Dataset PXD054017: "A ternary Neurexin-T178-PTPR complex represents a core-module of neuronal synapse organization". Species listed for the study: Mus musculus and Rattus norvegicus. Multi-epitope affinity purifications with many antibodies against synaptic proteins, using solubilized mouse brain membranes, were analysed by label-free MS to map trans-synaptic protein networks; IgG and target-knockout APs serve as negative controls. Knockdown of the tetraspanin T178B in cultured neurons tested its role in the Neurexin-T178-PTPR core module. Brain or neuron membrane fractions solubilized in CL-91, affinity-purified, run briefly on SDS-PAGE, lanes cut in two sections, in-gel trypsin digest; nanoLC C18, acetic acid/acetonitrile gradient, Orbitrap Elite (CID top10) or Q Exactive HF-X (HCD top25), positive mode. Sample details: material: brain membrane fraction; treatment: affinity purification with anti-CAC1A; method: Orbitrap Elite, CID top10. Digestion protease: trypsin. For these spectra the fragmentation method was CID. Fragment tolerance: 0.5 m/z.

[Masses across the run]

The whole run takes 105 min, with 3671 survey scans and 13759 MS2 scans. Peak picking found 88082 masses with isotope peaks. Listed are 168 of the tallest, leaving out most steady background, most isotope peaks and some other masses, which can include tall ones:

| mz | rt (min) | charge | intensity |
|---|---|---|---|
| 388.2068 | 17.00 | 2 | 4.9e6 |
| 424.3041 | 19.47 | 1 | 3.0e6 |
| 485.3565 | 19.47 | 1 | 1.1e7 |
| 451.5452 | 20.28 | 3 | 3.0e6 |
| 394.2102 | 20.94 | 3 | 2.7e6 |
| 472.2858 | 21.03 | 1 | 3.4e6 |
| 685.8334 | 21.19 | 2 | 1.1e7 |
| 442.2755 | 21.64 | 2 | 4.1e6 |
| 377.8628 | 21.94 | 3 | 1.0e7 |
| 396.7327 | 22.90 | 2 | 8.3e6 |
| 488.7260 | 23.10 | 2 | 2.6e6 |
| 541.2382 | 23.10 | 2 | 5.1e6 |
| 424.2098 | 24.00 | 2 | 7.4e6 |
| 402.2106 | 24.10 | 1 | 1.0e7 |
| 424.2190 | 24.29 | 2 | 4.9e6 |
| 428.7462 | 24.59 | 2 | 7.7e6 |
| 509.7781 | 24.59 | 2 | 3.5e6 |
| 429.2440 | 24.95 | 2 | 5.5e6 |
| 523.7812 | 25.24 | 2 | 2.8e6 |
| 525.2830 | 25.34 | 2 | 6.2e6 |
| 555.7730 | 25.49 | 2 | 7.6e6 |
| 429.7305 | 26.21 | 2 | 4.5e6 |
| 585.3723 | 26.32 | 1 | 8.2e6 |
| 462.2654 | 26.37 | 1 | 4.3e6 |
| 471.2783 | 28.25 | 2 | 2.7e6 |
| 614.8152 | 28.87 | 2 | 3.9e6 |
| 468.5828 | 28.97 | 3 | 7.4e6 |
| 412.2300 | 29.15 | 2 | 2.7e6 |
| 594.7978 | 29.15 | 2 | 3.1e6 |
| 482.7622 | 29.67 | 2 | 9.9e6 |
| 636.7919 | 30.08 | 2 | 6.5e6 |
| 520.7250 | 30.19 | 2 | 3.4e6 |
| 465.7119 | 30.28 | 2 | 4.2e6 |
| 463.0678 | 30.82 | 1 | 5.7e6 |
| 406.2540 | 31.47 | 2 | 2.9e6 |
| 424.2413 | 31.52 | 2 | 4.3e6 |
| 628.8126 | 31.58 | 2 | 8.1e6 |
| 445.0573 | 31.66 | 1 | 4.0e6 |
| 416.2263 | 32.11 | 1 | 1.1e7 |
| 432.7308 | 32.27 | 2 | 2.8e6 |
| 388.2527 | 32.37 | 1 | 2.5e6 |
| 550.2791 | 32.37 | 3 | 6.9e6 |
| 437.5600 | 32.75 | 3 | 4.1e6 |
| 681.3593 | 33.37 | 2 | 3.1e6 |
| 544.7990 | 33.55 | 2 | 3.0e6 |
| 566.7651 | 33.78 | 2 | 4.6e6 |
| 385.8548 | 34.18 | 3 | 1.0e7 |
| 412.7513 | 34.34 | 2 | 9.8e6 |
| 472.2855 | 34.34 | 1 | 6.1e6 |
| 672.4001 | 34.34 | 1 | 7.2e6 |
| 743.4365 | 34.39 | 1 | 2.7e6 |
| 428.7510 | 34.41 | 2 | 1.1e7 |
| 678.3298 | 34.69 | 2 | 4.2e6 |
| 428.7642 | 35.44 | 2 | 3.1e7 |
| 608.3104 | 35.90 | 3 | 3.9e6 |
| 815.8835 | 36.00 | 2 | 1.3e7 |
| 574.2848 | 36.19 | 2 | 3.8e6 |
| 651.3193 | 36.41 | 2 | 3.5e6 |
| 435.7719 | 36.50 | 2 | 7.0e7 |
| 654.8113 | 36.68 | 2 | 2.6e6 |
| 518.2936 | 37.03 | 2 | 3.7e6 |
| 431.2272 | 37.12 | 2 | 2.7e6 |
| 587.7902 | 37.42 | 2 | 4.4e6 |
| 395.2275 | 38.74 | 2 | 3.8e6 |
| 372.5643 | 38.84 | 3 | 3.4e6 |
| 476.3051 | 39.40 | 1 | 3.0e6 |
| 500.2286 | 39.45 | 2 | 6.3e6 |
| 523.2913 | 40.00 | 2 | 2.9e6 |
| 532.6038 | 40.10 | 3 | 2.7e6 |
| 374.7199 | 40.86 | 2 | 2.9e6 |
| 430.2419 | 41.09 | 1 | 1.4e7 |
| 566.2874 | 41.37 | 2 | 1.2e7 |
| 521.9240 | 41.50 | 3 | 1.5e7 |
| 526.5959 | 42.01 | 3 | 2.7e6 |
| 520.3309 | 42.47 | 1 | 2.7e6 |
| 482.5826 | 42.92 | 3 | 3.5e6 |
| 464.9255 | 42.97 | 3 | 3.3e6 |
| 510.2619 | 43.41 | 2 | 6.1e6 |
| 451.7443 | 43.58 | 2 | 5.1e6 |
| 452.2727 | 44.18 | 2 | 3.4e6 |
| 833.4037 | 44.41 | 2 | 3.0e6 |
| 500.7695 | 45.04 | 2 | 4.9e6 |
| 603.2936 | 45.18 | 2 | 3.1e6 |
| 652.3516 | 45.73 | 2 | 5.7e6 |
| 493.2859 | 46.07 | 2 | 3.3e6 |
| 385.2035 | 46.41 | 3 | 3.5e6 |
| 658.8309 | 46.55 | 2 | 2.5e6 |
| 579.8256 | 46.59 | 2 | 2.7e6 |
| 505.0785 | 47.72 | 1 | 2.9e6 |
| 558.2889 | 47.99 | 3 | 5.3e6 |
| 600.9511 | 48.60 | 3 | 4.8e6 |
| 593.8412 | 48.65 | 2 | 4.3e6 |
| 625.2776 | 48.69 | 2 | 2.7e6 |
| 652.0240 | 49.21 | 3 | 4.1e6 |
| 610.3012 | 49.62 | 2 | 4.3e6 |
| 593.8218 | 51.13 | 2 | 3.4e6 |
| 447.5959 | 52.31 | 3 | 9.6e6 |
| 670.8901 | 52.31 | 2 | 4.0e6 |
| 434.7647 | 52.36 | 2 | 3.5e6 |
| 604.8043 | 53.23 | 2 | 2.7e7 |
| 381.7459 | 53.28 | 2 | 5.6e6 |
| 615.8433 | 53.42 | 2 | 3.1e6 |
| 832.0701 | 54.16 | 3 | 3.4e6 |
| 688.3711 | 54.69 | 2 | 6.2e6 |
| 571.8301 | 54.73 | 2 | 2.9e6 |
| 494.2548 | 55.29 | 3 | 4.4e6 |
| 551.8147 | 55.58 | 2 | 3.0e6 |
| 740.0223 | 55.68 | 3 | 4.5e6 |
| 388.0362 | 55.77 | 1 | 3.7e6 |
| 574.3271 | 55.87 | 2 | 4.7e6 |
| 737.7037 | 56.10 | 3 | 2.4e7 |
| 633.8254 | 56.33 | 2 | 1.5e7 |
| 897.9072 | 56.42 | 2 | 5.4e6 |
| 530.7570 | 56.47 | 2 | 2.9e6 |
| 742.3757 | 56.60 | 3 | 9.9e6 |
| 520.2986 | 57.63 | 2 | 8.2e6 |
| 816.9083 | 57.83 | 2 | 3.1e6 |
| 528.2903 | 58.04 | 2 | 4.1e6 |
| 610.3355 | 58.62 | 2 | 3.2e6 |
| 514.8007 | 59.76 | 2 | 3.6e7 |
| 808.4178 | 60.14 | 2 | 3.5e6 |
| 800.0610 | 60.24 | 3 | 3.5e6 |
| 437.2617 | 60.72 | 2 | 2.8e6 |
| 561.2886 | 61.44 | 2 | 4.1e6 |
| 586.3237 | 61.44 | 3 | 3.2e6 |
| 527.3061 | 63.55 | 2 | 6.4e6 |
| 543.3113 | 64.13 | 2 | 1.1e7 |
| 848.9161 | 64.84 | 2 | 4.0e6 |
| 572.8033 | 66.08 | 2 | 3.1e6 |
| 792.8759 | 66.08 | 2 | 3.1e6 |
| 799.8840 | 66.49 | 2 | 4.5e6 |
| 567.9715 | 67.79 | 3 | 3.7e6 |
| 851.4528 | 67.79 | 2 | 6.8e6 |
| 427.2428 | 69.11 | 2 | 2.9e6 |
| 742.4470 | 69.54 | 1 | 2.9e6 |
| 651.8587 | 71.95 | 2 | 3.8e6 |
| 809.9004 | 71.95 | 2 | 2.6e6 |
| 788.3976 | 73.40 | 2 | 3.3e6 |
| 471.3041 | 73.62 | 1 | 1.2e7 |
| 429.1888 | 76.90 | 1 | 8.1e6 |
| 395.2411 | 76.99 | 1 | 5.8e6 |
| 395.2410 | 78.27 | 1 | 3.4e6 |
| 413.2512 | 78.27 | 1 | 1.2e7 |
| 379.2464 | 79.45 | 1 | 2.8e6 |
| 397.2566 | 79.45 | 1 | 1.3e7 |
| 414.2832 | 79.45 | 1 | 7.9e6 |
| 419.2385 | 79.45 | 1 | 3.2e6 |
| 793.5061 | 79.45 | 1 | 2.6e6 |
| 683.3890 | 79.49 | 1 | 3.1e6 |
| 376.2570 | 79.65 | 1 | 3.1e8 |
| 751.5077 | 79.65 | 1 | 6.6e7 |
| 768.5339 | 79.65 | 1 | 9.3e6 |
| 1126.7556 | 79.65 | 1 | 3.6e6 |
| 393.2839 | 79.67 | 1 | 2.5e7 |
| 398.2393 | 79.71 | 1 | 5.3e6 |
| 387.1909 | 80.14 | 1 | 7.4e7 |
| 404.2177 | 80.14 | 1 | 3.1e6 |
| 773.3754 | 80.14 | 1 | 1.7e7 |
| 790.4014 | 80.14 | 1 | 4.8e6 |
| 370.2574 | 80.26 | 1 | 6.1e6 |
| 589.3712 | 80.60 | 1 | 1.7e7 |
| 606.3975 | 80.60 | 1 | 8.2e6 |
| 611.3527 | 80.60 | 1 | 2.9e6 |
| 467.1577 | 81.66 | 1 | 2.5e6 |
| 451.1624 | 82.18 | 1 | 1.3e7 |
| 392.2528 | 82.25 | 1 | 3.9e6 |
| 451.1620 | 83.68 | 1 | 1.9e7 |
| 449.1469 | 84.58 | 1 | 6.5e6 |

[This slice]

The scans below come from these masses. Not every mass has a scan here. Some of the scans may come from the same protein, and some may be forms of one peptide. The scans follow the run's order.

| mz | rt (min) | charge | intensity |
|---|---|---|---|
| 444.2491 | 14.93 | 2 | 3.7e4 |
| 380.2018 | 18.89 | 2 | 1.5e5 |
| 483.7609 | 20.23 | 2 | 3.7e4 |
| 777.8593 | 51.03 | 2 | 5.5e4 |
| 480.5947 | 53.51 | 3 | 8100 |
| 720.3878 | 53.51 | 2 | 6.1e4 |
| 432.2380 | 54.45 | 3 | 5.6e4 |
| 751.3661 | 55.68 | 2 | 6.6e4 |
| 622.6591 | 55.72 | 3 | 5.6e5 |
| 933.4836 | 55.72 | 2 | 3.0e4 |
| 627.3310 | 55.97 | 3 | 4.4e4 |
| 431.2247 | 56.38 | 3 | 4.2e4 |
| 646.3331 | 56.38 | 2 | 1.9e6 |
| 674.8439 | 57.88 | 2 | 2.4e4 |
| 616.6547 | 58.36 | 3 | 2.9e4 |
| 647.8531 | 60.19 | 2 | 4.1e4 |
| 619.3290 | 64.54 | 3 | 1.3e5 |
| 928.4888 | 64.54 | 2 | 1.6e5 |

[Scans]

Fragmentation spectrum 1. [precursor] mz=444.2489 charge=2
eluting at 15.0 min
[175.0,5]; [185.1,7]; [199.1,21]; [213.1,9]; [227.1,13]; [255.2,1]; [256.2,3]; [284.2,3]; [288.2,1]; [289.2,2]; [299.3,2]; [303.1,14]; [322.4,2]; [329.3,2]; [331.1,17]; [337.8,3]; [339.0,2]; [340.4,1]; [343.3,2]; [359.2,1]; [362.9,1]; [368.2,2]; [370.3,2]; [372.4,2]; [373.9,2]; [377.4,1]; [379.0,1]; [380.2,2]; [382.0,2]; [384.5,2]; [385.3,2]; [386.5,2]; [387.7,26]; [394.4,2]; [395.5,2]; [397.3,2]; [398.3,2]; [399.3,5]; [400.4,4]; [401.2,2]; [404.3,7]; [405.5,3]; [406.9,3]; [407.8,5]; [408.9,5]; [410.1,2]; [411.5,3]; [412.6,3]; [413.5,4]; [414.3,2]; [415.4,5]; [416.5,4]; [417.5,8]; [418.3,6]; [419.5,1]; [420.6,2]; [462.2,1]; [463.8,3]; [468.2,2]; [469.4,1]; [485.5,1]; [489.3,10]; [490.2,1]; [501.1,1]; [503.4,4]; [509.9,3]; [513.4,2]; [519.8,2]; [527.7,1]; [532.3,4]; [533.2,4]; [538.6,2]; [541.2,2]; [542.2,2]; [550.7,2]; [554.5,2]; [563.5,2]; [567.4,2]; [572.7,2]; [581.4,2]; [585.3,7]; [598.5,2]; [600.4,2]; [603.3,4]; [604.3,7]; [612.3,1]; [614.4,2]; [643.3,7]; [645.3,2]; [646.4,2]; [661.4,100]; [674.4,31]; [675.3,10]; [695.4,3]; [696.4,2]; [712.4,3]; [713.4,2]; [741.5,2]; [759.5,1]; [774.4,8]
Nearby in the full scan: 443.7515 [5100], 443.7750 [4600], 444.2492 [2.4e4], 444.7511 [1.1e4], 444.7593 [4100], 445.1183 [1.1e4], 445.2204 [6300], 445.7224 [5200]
Explained peaks: 489.3 = y4; 604.3 = y5 +D; 661.4 = y6 +G; 331.1 = y6 2+; 774.4 = y7 +I; 387.7 = y7 2+; 227.1 = b2 +II; 284.2 = b3 +G; 399.3 = b4 +D; 585.3 = b6 +AD; 643.3 = y6-H2O; 199.1 = a2; 256.2 = a3; 303.1 = y2 or y5 2+; 490.2 = y4 13C
Suggested sequence: IIGDADRK
How sure: confident

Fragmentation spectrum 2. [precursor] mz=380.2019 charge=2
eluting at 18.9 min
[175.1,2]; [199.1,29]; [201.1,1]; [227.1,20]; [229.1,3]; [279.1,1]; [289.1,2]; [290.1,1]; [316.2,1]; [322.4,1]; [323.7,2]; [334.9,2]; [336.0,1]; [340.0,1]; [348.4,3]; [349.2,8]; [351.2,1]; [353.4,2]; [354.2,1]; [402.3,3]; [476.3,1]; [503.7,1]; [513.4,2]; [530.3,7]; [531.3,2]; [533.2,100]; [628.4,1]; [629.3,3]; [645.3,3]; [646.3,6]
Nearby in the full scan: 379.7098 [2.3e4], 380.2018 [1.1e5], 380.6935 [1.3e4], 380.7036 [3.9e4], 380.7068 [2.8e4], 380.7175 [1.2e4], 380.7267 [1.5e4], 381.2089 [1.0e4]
Against scan 1, the neutral mass is about 128.09 Da lighter. Recurring here: scan 1's b2. Moved by the same mass, divided by the ion's charge: that scan's y6 to 533.2 (y5 here), y7 to 646.3 (y6 here), y7 2+ to 323.7 (y6 2+ here).
Explained peaks: 533.2 = y5; 646.3 = y6 +I; 323.7 = y6 2+; 227.1 = b2 +II; 629.3 = y6-NH3; 199.1 = a2
Suggested sequence: IIGDADR
How sure: confident

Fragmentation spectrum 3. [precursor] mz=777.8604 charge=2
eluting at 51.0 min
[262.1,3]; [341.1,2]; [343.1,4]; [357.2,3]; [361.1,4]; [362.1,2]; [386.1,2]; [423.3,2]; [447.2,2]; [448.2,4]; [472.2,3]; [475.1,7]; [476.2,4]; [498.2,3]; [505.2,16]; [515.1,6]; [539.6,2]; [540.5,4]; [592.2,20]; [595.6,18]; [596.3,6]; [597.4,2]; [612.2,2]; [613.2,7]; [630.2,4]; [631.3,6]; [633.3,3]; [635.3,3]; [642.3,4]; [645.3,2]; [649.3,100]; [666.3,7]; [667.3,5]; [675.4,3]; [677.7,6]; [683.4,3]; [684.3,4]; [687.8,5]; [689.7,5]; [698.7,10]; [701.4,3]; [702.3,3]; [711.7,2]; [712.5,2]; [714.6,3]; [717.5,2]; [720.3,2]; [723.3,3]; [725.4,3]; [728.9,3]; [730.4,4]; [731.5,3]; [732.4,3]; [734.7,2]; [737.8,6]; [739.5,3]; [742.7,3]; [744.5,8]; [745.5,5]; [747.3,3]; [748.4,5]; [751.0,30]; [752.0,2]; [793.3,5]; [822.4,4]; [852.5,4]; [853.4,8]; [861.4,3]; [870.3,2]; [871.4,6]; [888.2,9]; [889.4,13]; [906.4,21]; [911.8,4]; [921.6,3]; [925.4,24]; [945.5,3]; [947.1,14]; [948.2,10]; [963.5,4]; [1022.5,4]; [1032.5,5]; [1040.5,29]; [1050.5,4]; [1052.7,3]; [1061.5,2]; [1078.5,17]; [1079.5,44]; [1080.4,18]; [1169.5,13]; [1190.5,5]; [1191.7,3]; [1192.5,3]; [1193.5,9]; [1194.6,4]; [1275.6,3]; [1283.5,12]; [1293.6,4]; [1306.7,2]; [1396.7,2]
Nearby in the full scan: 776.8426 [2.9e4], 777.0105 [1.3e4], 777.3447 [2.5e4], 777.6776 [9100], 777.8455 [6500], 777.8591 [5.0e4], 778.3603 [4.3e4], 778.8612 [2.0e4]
Explained peaks: 262.1 = y2 +SR; 448.2 = y3 +W; 505.2 = y4 +G; 592.2 = y5 +S; 649.3 = y6 +G; 925.4 = y8 +YI; 1040.5 = y9 +D; 1169.5 = y10 +E; 1283.5 = y11 +N; 1396.7 = y12 +L; 698.7 = y12 2+; 386.1 = b4; 515.1 = b5 +E; 630.2 = b6 +D; 793.3 = b7 +Y; 906.4 = b8 +I; 963.5 = b9 +G; 1050.5 = b10 +S; 1293.6 = b12 +GW; 631.3 = y6-H2O; 498.2 = b5-NH3; 612.2 = b6-H2O; 613.2 = b6-NH3; 889.4 = b8-NH3; 1032.5 = b10-H2O; 1275.6 = b12-H2O; 1079.5 = a11
Suggested sequence: SALNEDYIGSGWSR
How sure: confident

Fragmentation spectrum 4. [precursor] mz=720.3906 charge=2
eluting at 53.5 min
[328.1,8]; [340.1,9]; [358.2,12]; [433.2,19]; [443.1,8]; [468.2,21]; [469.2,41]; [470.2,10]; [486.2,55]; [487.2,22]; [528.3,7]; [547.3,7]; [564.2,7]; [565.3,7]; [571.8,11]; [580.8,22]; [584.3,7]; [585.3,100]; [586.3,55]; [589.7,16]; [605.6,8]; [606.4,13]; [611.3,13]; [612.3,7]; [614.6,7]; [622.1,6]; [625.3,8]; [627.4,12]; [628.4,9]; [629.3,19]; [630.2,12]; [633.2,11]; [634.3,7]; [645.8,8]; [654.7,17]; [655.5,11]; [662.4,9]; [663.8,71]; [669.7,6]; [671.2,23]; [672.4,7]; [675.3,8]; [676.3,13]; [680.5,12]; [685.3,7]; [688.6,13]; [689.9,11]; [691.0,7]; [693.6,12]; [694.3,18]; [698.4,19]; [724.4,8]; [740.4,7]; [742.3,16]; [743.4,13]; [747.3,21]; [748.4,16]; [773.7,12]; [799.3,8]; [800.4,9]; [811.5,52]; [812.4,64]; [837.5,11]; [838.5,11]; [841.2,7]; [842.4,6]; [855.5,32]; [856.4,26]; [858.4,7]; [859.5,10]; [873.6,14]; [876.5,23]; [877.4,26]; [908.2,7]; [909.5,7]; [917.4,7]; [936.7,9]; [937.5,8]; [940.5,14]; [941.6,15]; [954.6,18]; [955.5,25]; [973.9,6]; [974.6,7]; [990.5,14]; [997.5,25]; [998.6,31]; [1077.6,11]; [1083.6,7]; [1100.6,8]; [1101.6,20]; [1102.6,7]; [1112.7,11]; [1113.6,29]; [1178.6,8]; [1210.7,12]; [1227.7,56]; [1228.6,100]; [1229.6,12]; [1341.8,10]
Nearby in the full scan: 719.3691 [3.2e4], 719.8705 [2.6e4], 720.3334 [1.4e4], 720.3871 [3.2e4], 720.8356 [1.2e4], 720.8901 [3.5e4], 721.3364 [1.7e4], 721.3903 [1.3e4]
Explained peaks: 358.2 = y3 +QT[Dehydrated]K; 486.2 = y4 +Q; 585.3 = y5 +V; 698.4 = y6 +L; 811.5 = y7 +L; 940.5 = y8 +E; 997.5 = y9 +G; 1112.7 = y10 +D; 1227.7 = y11 +D; 328.1 = b3 +VLD; 443.1 = b4 +D; 629.3 = b6 +GE; 742.3 = b7 +L; 855.5 = b8 +L; 954.6 = b9 +V; 1210.7 = b11 +QQ; 340.1 = y3-H2O; 468.2 = y4-H2O; 469.2 = y4-NH3; 611.3 = b6-H2O; 724.4 = b7-H2O; 837.5 = b8-H2O; 470.2 = y4-NH3 13C; 487.2 = y4 13C
Suggested sequence: VLDDGELLVQQT[Dehydrated]K
How sure: fairly confident

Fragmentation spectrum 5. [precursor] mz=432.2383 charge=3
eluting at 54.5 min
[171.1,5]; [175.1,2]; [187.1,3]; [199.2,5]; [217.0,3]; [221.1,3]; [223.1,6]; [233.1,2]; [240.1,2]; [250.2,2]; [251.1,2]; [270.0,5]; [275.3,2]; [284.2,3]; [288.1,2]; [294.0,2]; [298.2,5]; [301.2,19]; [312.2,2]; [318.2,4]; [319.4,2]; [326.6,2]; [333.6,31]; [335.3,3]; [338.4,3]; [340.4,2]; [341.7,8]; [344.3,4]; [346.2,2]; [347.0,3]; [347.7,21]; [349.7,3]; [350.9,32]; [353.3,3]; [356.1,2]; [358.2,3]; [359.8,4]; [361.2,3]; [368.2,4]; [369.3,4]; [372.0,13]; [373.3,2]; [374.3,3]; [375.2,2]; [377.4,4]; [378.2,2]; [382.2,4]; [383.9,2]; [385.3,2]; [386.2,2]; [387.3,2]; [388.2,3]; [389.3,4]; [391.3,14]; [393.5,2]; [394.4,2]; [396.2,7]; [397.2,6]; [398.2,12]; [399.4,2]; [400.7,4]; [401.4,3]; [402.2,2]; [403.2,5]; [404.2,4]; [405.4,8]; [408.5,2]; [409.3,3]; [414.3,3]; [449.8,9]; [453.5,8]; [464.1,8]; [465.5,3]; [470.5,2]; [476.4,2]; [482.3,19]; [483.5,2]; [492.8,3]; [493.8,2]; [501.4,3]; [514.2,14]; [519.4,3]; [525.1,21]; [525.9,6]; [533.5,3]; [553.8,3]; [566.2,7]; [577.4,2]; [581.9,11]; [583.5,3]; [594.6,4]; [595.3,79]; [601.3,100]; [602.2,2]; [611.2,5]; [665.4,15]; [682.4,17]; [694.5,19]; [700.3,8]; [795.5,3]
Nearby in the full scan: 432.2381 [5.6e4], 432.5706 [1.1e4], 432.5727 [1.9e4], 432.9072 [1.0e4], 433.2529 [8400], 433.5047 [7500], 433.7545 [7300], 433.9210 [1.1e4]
Explained peaks: 514.2 = y4; 601.3 = y5 +S; 301.2 = y5 2+; 700.3 = y6 +V; 350.9 = y6 2+; 240.1 = b2 +E[Dehydrated]K; 482.3 = b4 +LE; 595.3 = b5 +L; 694.5 = b6 +V; 347.7 = b6 2+; 391.3 = b7 2+ +S; 341.7 = y6-H2O 2+; 398.2 = y7-H2O 2+; 602.2 = y5 13C
Suggested sequence: E[Dehydrated]KLELVSYFGK
How sure: leaning
Other contenders: EKLE[Dehydrated]LVSYFGK - doubtful
The site of the modification is ambiguous.

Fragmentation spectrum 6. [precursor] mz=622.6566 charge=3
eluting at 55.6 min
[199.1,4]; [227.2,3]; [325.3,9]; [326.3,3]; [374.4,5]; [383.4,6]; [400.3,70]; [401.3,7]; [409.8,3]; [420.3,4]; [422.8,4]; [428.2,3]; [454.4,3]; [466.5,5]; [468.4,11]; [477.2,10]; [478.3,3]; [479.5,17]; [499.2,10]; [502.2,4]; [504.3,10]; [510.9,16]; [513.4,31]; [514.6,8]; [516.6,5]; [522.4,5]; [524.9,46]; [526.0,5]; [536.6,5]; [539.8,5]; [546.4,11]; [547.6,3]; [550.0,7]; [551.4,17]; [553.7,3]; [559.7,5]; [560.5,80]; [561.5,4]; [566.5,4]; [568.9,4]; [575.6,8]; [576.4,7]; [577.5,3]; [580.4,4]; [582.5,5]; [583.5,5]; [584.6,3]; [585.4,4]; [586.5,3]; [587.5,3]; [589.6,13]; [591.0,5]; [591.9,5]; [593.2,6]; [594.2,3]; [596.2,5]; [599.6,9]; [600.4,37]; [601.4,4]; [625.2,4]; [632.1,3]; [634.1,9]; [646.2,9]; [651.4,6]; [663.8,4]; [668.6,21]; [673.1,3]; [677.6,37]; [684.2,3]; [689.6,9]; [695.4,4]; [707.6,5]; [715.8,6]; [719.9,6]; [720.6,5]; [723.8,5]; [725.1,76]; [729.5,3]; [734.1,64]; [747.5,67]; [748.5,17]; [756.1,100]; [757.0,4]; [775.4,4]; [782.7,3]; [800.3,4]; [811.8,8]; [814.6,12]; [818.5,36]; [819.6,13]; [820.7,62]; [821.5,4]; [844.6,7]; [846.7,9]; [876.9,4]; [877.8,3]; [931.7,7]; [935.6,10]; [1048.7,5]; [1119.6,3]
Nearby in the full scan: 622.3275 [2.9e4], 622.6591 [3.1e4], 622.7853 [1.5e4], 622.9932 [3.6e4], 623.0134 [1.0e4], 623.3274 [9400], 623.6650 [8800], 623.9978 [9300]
Explained peaks: 400.3 = y3 +PQR; 513.4 = y4 +L; 600.4 = y5 +S; 747.5 = y6 +F; 818.5 = y7 +A; 931.7 = y8 +I; 466.5 = y8 2+; 546.4 = y9 2+ +C[Carbamidomethyl]; 673.1 = y12 2+ +VPG; 814.6 = y15 2+ +PSV; 522.4 = b5; 935.6 = b9; 468.4 = b9 2+; 1048.7 = b10 +I; 524.9 = b10 2+; 1119.6 = b11 +A; 560.5 = b11 2+; 634.1 = b12 2+ +F; 677.6 = b13 2+ +S; 734.1 = b14 2+ +L; 846.7 = b16 2+ +PQ; 504.3 = b5-H2O; 551.4 = b11-H2O 2+; 668.6 = b13-H2O 2+; 725.1 = b14-H2O 2+; 401.3 = y3 13C; 601.4 = y5 13C; 748.5 = y6 13C; 819.6 = y7 13C
Suggested sequence: THPSVVPGC[Carbamidomethyl]IAFSLPQR
How sure: confident

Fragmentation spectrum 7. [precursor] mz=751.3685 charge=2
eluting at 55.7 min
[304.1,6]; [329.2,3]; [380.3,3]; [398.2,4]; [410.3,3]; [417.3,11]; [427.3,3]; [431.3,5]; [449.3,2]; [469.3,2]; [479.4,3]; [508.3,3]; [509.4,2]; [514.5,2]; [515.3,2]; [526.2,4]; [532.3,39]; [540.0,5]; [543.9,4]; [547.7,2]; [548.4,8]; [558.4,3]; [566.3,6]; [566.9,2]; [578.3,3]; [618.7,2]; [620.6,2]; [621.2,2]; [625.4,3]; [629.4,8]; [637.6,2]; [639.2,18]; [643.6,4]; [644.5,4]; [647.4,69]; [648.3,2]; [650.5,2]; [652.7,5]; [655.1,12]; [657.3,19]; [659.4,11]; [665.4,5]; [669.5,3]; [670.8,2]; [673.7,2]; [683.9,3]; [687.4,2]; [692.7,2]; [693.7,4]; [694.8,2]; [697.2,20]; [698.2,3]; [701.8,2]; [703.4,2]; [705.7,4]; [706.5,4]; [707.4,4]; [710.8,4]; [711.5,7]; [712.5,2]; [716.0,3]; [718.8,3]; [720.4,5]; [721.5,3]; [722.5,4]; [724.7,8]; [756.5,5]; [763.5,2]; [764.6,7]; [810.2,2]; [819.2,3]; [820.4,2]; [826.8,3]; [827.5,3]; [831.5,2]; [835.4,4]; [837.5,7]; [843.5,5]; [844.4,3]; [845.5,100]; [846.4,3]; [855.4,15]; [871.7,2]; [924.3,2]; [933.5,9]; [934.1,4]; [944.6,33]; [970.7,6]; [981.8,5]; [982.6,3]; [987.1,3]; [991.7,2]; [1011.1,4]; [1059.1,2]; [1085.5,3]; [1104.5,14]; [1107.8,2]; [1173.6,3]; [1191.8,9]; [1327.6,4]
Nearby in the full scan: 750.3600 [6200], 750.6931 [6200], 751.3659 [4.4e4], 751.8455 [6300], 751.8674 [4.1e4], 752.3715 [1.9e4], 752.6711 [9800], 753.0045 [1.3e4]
Explained peaks: 304.1 = y2 +ER; 417.3 = y3 +I; 532.3 = y4 +D; 647.4 = y5 +D; 845.5 = y7 +VV; 944.6 = y8 +V; 1104.5 = y9 +C[Carbamidomethyl]; 1191.8 = y10 +S; 398.2 = b4; 558.4 = b5 +C[Carbamidomethyl]; 657.3 = b6 +V; 756.5 = b7 +V; 855.4 = b8 +V; 1085.5 = b10 +DD; 1327.6 = b12 +IE; 515.3 = y4-NH3; 1173.6 = y10-H2O; 380.3 = b4-H2O; 639.2 = b6-H2O; 837.5 = b8-H2O; 648.3 = y5 13C; 846.4 = y7 13C
Suggested sequence: S[Dehydrated]QLSC[Carbamidomethyl]VVVDDIER
How sure: tentative
Other contenders: SQLS[Dehydrated]C[Carbamidomethyl]VVVDDIER - doubtful
The site of the modification is ambiguous.

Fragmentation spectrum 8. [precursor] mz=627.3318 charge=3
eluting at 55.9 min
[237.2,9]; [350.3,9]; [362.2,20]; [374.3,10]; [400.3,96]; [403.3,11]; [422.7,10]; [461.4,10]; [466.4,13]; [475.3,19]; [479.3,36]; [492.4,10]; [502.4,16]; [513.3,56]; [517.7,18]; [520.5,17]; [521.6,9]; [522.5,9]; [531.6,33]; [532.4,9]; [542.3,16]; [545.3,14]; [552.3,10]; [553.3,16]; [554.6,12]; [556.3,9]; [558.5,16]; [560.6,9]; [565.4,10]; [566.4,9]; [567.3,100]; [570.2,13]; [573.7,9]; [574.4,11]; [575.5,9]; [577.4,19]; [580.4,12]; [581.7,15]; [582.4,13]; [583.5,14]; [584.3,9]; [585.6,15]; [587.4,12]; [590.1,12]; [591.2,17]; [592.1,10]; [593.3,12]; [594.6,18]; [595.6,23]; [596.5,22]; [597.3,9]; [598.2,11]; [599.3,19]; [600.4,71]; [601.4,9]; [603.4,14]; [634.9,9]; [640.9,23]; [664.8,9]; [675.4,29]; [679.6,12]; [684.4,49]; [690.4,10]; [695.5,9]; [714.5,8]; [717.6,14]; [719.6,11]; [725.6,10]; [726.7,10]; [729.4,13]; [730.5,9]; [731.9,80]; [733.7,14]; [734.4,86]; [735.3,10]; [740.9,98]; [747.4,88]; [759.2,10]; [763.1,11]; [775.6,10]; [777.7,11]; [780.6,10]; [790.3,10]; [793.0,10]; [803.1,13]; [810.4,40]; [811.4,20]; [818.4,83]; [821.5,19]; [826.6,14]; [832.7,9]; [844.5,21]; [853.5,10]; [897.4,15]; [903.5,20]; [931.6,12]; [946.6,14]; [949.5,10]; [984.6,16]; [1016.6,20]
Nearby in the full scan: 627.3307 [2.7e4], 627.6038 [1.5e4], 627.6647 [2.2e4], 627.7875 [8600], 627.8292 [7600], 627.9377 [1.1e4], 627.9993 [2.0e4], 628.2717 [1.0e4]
Compared with scan 6, this peptide measures about 14.03 Da heavier. The peaks in common include that scan's y3, y4, y5, y6, y7 and y8. Shifted by that mass, divided by the ion's charge: that scan's b9 to 949.5, b9 2+ to 475.3, b10 2+ to 531.6, b11 2+ to 567.3, b12 2+ to 640.9.
Explained peaks: 400.3 = y3 +PQR; 513.3 = y4 +L; 600.4 = y5 +S; 747.4 = y6 +F; 818.4 = y7 +A; 931.6 = y8 +I; 553.3 = y9 2+ +C[Propionamide]; 821.5 = y15 2+; 949.5 = b9; 475.3 = b9 2+; 531.6 = b10 2+ +I; 567.3 = b11 2+ +A; 640.9 = b12 2+ +F; 684.4 = b13 2+ +S; 740.9 = b14 2+ +L; 853.5 = b16 2+ +PQ; 603.4 = b6-H2O; 731.9 = b14-H2O 2+; 466.4 = y8 2+ or b9-H2O 2+; 729.4 = y13 2+ or y6-H2O; 601.4 = y5 13C
Suggested sequence: THPSVVPGC[Propionamide]IAFSLPQR
How sure: leaning

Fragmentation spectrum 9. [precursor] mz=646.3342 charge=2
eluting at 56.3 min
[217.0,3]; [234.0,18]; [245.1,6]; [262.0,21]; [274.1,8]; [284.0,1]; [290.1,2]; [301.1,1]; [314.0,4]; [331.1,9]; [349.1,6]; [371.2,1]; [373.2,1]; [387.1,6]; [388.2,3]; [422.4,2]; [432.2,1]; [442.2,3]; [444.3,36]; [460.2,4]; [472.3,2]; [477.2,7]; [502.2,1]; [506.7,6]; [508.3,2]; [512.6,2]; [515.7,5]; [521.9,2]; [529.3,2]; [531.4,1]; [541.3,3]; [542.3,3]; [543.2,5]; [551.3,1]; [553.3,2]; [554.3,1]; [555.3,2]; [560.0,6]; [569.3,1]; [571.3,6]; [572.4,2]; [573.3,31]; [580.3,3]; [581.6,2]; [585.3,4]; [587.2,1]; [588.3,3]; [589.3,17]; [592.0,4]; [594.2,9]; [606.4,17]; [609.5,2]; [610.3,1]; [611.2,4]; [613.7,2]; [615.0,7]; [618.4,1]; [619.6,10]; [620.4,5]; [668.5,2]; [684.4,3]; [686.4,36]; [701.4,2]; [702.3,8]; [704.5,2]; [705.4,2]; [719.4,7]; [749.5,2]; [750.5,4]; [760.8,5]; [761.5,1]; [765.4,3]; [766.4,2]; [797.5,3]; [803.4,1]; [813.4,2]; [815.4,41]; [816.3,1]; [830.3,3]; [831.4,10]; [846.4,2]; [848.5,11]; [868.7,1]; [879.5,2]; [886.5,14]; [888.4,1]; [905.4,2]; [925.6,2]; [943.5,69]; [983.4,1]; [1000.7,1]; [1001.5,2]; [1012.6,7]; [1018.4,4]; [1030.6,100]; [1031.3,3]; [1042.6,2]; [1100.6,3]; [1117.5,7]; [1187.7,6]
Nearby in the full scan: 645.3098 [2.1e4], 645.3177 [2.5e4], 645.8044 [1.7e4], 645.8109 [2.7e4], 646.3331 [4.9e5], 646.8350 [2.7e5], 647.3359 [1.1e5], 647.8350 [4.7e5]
Explained peaks: 274.1 = y2 +VR; 387.1 = y3 +L; 444.3 = y4 +G; 573.3 = y5 +E; 686.4 = y6 +L; 815.4 = y7 +E; 886.5 = y8 +A; 943.5 = y9 +G; 1030.6 = y10 +S; 515.7 = y10 2+; 589.3 = y11 2+ +F; 262.0 = b2 +NF; 349.1 = b3 +S; 477.2 = b5 +GA; 606.4 = b6 +E; 719.4 = b7 +L; 848.5 = b8 +E; 1018.4 = b10 +GL; 1117.5 = b11 +V; 797.5 = y7-H2O; 925.6 = y9-H2O; 1012.6 = y10-H2O; 245.1 = b2-NH3; 331.1 = b3-H2O; 460.2 = b5-NH3; 588.3 = b6-H2O; 701.4 = b7-H2O; 702.3 = b7-NH3; 830.3 = b8-H2O; 831.4 = b8-NH3; 1001.5 = b10-NH3; 1100.6 = b11-NH3; 234.0 = a2; 816.3 = y7 13C
Suggested sequence: NFSGAELEGLVR
How sure: confident

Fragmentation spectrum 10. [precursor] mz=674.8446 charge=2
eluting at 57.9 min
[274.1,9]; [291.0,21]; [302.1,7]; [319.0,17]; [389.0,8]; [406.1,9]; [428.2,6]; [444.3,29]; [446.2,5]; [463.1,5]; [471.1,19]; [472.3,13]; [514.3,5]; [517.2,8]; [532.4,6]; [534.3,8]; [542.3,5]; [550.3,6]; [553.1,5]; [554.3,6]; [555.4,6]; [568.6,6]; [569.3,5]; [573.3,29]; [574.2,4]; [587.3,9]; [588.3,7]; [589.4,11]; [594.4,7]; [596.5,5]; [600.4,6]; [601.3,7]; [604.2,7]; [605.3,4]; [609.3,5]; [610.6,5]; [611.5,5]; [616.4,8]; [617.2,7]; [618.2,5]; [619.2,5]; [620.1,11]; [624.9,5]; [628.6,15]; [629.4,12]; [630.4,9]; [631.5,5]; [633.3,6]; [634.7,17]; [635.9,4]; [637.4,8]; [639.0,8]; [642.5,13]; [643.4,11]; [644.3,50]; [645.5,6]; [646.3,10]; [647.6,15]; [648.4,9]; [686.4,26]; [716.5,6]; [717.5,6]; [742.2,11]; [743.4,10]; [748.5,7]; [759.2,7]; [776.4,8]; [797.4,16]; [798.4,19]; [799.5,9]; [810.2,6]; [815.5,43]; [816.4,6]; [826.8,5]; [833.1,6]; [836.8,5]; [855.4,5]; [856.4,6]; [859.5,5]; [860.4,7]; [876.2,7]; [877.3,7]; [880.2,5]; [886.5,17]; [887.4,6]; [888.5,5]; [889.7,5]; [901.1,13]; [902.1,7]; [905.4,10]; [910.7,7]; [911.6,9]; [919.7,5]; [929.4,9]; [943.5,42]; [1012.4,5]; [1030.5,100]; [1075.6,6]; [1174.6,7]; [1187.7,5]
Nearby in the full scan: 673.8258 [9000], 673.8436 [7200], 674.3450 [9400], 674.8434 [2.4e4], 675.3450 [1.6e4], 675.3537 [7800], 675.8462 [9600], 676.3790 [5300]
Compared with scan 9, this peptide measures about 57.02 Da heavier. The peaks in common include scan 9's y4, y5, y6, y7, y8, y9, y10 and y11 2+. Shifted by that mass: scan 9's b2 to 319.0, b3 to 406.1, b5 to 534.3, b7 to 776.4, b8 to 905.4.
Explained peaks: 274.1 = y2 +VR; 444.3 = y4 +GL; 573.3 = y5 +E; 686.4 = y6 +L; 815.5 = y7 +E; 886.5 = y8 +A; 943.5 = y9 +G; 1030.5 = y10 +S; 589.4 = y11 2+ +F; 319.0 = b2 +[Carbamidomethyl]-NF; 406.1 = b3 +S; 463.1 = b4 +G; 534.3 = b5 +A; 776.4 = b7 +EL; 905.4 = b8 +E; 1075.6 = b10 +GL; 1174.6 = b11 +V; 797.4 = y7-H2O; 798.4 = y7-NH3; 1012.4 = y10-H2O; 302.1 = b2-NH3; 389.0 = b3-NH3; 517.2 = b5-NH3; 759.2 = b7-NH3; 291.0 = a2; 574.2 = y5 13C; 799.5 = y7-NH3 13C; 816.4 = y7 13C
Suggested sequence: [Carbamidomethyl]-NFSGAELEGLVR
How sure: tentative

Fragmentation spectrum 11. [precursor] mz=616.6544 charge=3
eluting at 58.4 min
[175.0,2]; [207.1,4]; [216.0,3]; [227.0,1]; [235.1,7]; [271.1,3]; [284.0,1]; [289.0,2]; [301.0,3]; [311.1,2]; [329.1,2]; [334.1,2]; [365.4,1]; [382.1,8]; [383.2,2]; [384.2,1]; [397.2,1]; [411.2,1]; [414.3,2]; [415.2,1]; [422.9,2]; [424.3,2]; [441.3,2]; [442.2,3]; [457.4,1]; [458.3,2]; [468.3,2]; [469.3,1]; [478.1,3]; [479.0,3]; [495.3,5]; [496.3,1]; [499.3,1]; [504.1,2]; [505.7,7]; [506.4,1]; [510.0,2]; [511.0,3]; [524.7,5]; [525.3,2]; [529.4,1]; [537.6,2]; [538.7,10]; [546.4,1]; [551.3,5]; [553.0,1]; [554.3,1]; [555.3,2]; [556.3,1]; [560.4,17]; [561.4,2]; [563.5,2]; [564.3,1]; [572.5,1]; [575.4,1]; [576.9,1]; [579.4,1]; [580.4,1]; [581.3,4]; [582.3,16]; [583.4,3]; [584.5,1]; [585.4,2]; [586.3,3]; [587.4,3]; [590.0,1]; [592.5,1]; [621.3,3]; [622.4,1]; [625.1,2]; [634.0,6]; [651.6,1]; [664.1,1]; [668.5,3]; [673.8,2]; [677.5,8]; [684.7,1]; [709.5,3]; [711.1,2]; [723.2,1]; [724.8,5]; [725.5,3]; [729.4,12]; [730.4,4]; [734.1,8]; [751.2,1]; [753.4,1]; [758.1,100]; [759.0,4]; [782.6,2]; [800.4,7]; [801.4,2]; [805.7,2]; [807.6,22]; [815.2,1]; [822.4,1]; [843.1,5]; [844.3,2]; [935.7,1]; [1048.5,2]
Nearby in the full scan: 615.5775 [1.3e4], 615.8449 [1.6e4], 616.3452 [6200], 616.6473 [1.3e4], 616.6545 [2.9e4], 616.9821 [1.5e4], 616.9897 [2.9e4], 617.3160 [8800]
Explained peaks: -
Suggested sequence: not identified

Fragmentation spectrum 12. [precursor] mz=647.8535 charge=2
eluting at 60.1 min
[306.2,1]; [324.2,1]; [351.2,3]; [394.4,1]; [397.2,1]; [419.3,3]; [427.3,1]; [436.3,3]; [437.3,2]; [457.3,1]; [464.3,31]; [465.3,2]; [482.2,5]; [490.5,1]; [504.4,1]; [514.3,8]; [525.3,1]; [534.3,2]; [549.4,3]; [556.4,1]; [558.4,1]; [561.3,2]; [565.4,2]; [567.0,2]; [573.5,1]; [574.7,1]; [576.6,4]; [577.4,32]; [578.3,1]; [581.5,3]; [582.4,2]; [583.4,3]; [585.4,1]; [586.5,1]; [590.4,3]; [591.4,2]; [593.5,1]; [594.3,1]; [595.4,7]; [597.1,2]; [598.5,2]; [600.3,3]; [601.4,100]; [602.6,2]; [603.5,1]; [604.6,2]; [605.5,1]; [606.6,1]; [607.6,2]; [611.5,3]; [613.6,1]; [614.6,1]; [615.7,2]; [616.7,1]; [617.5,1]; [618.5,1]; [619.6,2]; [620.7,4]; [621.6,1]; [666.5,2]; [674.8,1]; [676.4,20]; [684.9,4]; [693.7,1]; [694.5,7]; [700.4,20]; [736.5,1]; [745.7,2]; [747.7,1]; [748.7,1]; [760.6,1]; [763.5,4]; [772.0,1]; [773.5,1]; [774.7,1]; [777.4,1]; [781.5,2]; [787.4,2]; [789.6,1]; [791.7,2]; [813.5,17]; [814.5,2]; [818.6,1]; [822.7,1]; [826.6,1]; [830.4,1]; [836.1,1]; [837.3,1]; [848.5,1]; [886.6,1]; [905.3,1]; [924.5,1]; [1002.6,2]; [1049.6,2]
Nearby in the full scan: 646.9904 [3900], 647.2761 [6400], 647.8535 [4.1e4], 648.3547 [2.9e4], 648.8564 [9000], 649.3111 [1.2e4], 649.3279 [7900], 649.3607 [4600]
Explained peaks: 351.2 = y3 +FGK; 514.3 = y4 +Y; 601.4 = y5 +S; 700.4 = y6 +V; 813.5 = y7 +L; 482.2 = b4; 595.4 = b5 +L; 694.5 = b6 +V; 781.5 = b7 +S; 464.3 = b4-H2O; 577.4 = b5-H2O; 676.4 = b6-H2O; 763.5 = b7-H2O; 602.6 = y5 13C; 814.5 = y7 13C
Suggested sequence: EKLE[Dehydrated]LVSYFGK
How sure: leaning
Other contenders: E[Dehydrated]KLELVSYFGK - doubtful
The site of the modification is ambiguous.

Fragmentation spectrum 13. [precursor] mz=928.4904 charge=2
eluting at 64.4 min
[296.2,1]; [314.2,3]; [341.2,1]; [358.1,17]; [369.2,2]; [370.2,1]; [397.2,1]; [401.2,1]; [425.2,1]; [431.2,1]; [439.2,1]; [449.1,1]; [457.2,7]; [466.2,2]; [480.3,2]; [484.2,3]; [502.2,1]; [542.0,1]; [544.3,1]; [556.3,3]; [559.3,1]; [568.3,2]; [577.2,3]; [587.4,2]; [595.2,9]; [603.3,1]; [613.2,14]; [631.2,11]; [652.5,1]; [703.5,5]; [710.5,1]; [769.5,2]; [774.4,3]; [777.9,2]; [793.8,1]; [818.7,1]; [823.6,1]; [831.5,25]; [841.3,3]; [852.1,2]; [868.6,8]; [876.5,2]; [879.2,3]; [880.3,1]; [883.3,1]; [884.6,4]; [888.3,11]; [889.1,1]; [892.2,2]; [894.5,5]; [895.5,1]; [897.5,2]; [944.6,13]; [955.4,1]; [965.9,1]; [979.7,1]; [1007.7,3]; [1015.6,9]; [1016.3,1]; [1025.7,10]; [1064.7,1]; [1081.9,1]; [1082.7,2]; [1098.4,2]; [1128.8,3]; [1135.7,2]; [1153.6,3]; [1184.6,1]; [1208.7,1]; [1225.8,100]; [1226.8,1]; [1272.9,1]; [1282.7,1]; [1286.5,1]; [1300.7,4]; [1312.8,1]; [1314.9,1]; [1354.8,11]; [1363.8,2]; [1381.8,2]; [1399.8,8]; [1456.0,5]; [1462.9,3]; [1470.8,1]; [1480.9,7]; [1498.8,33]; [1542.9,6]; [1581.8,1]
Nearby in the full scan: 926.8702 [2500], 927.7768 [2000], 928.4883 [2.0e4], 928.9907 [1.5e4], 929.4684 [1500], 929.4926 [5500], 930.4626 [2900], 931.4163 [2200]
Explained peaks: 358.1 = y3 +PNK; 457.2 = y4 +V; 556.3 = y5 +V; 703.5 = y6 +F; 774.4 = y7 +A; 831.5 = y8 +G; 944.6 = y9 +L; 1015.6 = y10 +A; 1128.8 = y11 +L; 1225.8 = y12 +P; 1354.8 = y13 +E; 1456.0 = y14 +T; 1542.9 = y15 +S; 314.2 = b3 +SPE; 631.2 = b6 +STE; 841.3 = b8 +PL; 1025.7 = b10 +AL; 1153.6 = b12 +GA; 1300.7 = b13 +F; 1399.8 = b14 +V; 1498.8 = b15 +V; 484.2 = b5-H2O; 894.5 = b9-H2O; 1007.7 = b10-H2O; 1135.7 = b12-H2O; 1480.9 = b15-H2O; 613.2 = b6-H2O or y12 2+; 895.5 = b9-H2O 13C; 1226.8 = y12 13C
Suggested sequence: SPESTEPLALGAFVVPNK
How sure: confident

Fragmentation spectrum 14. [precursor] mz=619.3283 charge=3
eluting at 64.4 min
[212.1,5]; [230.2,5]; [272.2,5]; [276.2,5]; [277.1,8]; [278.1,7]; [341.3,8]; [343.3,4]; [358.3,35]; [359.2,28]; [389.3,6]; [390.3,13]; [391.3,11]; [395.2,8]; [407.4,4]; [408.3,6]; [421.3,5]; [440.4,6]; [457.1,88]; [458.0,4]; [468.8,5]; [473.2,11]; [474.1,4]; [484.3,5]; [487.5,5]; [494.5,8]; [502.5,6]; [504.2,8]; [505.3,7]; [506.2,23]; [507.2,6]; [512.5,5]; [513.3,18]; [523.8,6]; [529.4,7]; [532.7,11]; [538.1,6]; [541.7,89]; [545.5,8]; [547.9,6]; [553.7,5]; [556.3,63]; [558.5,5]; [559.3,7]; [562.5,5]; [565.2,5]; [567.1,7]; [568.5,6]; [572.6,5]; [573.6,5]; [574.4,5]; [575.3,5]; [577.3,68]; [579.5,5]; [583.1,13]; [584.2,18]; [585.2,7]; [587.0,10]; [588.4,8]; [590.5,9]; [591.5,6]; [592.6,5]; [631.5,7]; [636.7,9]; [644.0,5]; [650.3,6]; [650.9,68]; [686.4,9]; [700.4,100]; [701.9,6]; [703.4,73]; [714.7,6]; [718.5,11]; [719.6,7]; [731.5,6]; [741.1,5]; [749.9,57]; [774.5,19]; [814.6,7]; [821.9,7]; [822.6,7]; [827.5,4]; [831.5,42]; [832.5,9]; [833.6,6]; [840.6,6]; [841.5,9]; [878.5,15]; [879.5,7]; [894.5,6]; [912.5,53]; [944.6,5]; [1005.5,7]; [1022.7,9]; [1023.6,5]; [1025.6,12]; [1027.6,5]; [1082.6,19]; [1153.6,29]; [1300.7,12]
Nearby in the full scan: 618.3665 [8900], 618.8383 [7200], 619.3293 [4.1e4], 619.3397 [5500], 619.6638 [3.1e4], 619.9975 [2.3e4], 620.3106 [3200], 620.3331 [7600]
The same neutral mass as scan 13, at another charge and at about the same time. The peaks in common include scan 13's b12, b13, y3, y5, y6, y7, y8 and y9.
Explained peaks: 358.3 = y3 +PNK; 556.3 = y5 +VV; 703.4 = y6 +F; 774.5 = y7 +A; 831.5 = y8 +G; 944.6 = y9 +L; 473.2 = y9 2+; 841.5 = b8; 912.5 = b9 +A; 1025.6 = b10 +L; 513.3 = b10 2+; 1082.6 = b11 +G; 541.7 = b11 2+; 1153.6 = b12 +A; 577.3 = b12 2+; 1300.7 = b13 +F; 650.9 = b13 2+; 700.4 = b14 2+ +V; 749.9 = b15 2+ +V; 341.3 = y3-NH3; 686.4 = y6-NH3; 894.5 = b9-H2O; 504.2 = b10-H2O 2+; 457.1 = b9 2+ or y4; 832.5 = y8 13C
Suggested sequence: SPESTEPLALGAFVVPNK
How sure: confident

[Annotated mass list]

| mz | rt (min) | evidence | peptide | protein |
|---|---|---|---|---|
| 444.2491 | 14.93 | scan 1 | IIGDADRK | Exog |
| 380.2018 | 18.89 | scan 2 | IIGDADR | Exog |
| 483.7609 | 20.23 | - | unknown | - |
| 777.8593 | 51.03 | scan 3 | SALNEDYIGSGWSR | Exog |
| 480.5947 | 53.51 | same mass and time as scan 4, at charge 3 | VLDDGELLVQQT[Dehydrated]K | Nsf |
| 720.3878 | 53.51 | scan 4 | VLDDGELLVQQT[Dehydrated]K | Nsf |
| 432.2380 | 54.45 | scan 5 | E[Dehydrated]KLELVSYFGK (site uncertain) | Cnp |
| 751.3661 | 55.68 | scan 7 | S[Dehydrated]QLSC[Carbamidomethyl]VVVDDIER (site uncertain) | Nsf |
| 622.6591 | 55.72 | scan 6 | THPSVVPGC[Carbamidomethyl]IAFSLPQR | Nsf |
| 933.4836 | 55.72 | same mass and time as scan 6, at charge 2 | THPSVVPGC[Carbamidomethyl]IAFSLPQR | Nsf |
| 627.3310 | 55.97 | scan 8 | THPSVVPGC[Propionamide]IAFSLPQR (uncertain) | Nsf, if the peptide is right |
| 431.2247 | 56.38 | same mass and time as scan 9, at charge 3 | NFSGAELEGLVR | Nsf |
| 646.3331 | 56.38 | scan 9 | NFSGAELEGLVR | Nsf |
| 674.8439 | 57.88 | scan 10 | [Carbamidomethyl]-NFSGAELEGLVR (uncertain) | Nsf, if the peptide is right |
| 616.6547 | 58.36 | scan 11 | unknown | - |
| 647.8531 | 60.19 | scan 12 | EKLE[Dehydrated]LVSYFGK (site uncertain) | Cnp |
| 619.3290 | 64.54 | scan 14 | SPESTEPLALGAFVVPNK | Exog |
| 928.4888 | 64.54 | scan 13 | SPESTEPLALGAFVVPNK | Exog |

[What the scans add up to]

- Scans 1, 2, 3, 13 and 14: 4 peptides of Nuclease EXOG, mitochondrial (Exog, Q8C163, Mus musculus). These scans cover residues 103-110, 125-138 and 237-254 of its 368 residues.
- Scans 4, 6, 7 and 9: 4 peptides of Vesicle-fusing ATPase (Nsf, P46460, Mus musculus). These scans cover residues 51-67, 435-446, 517-529 and 595-607 of its 744 residues. Scans 8 and 10 may belong here too.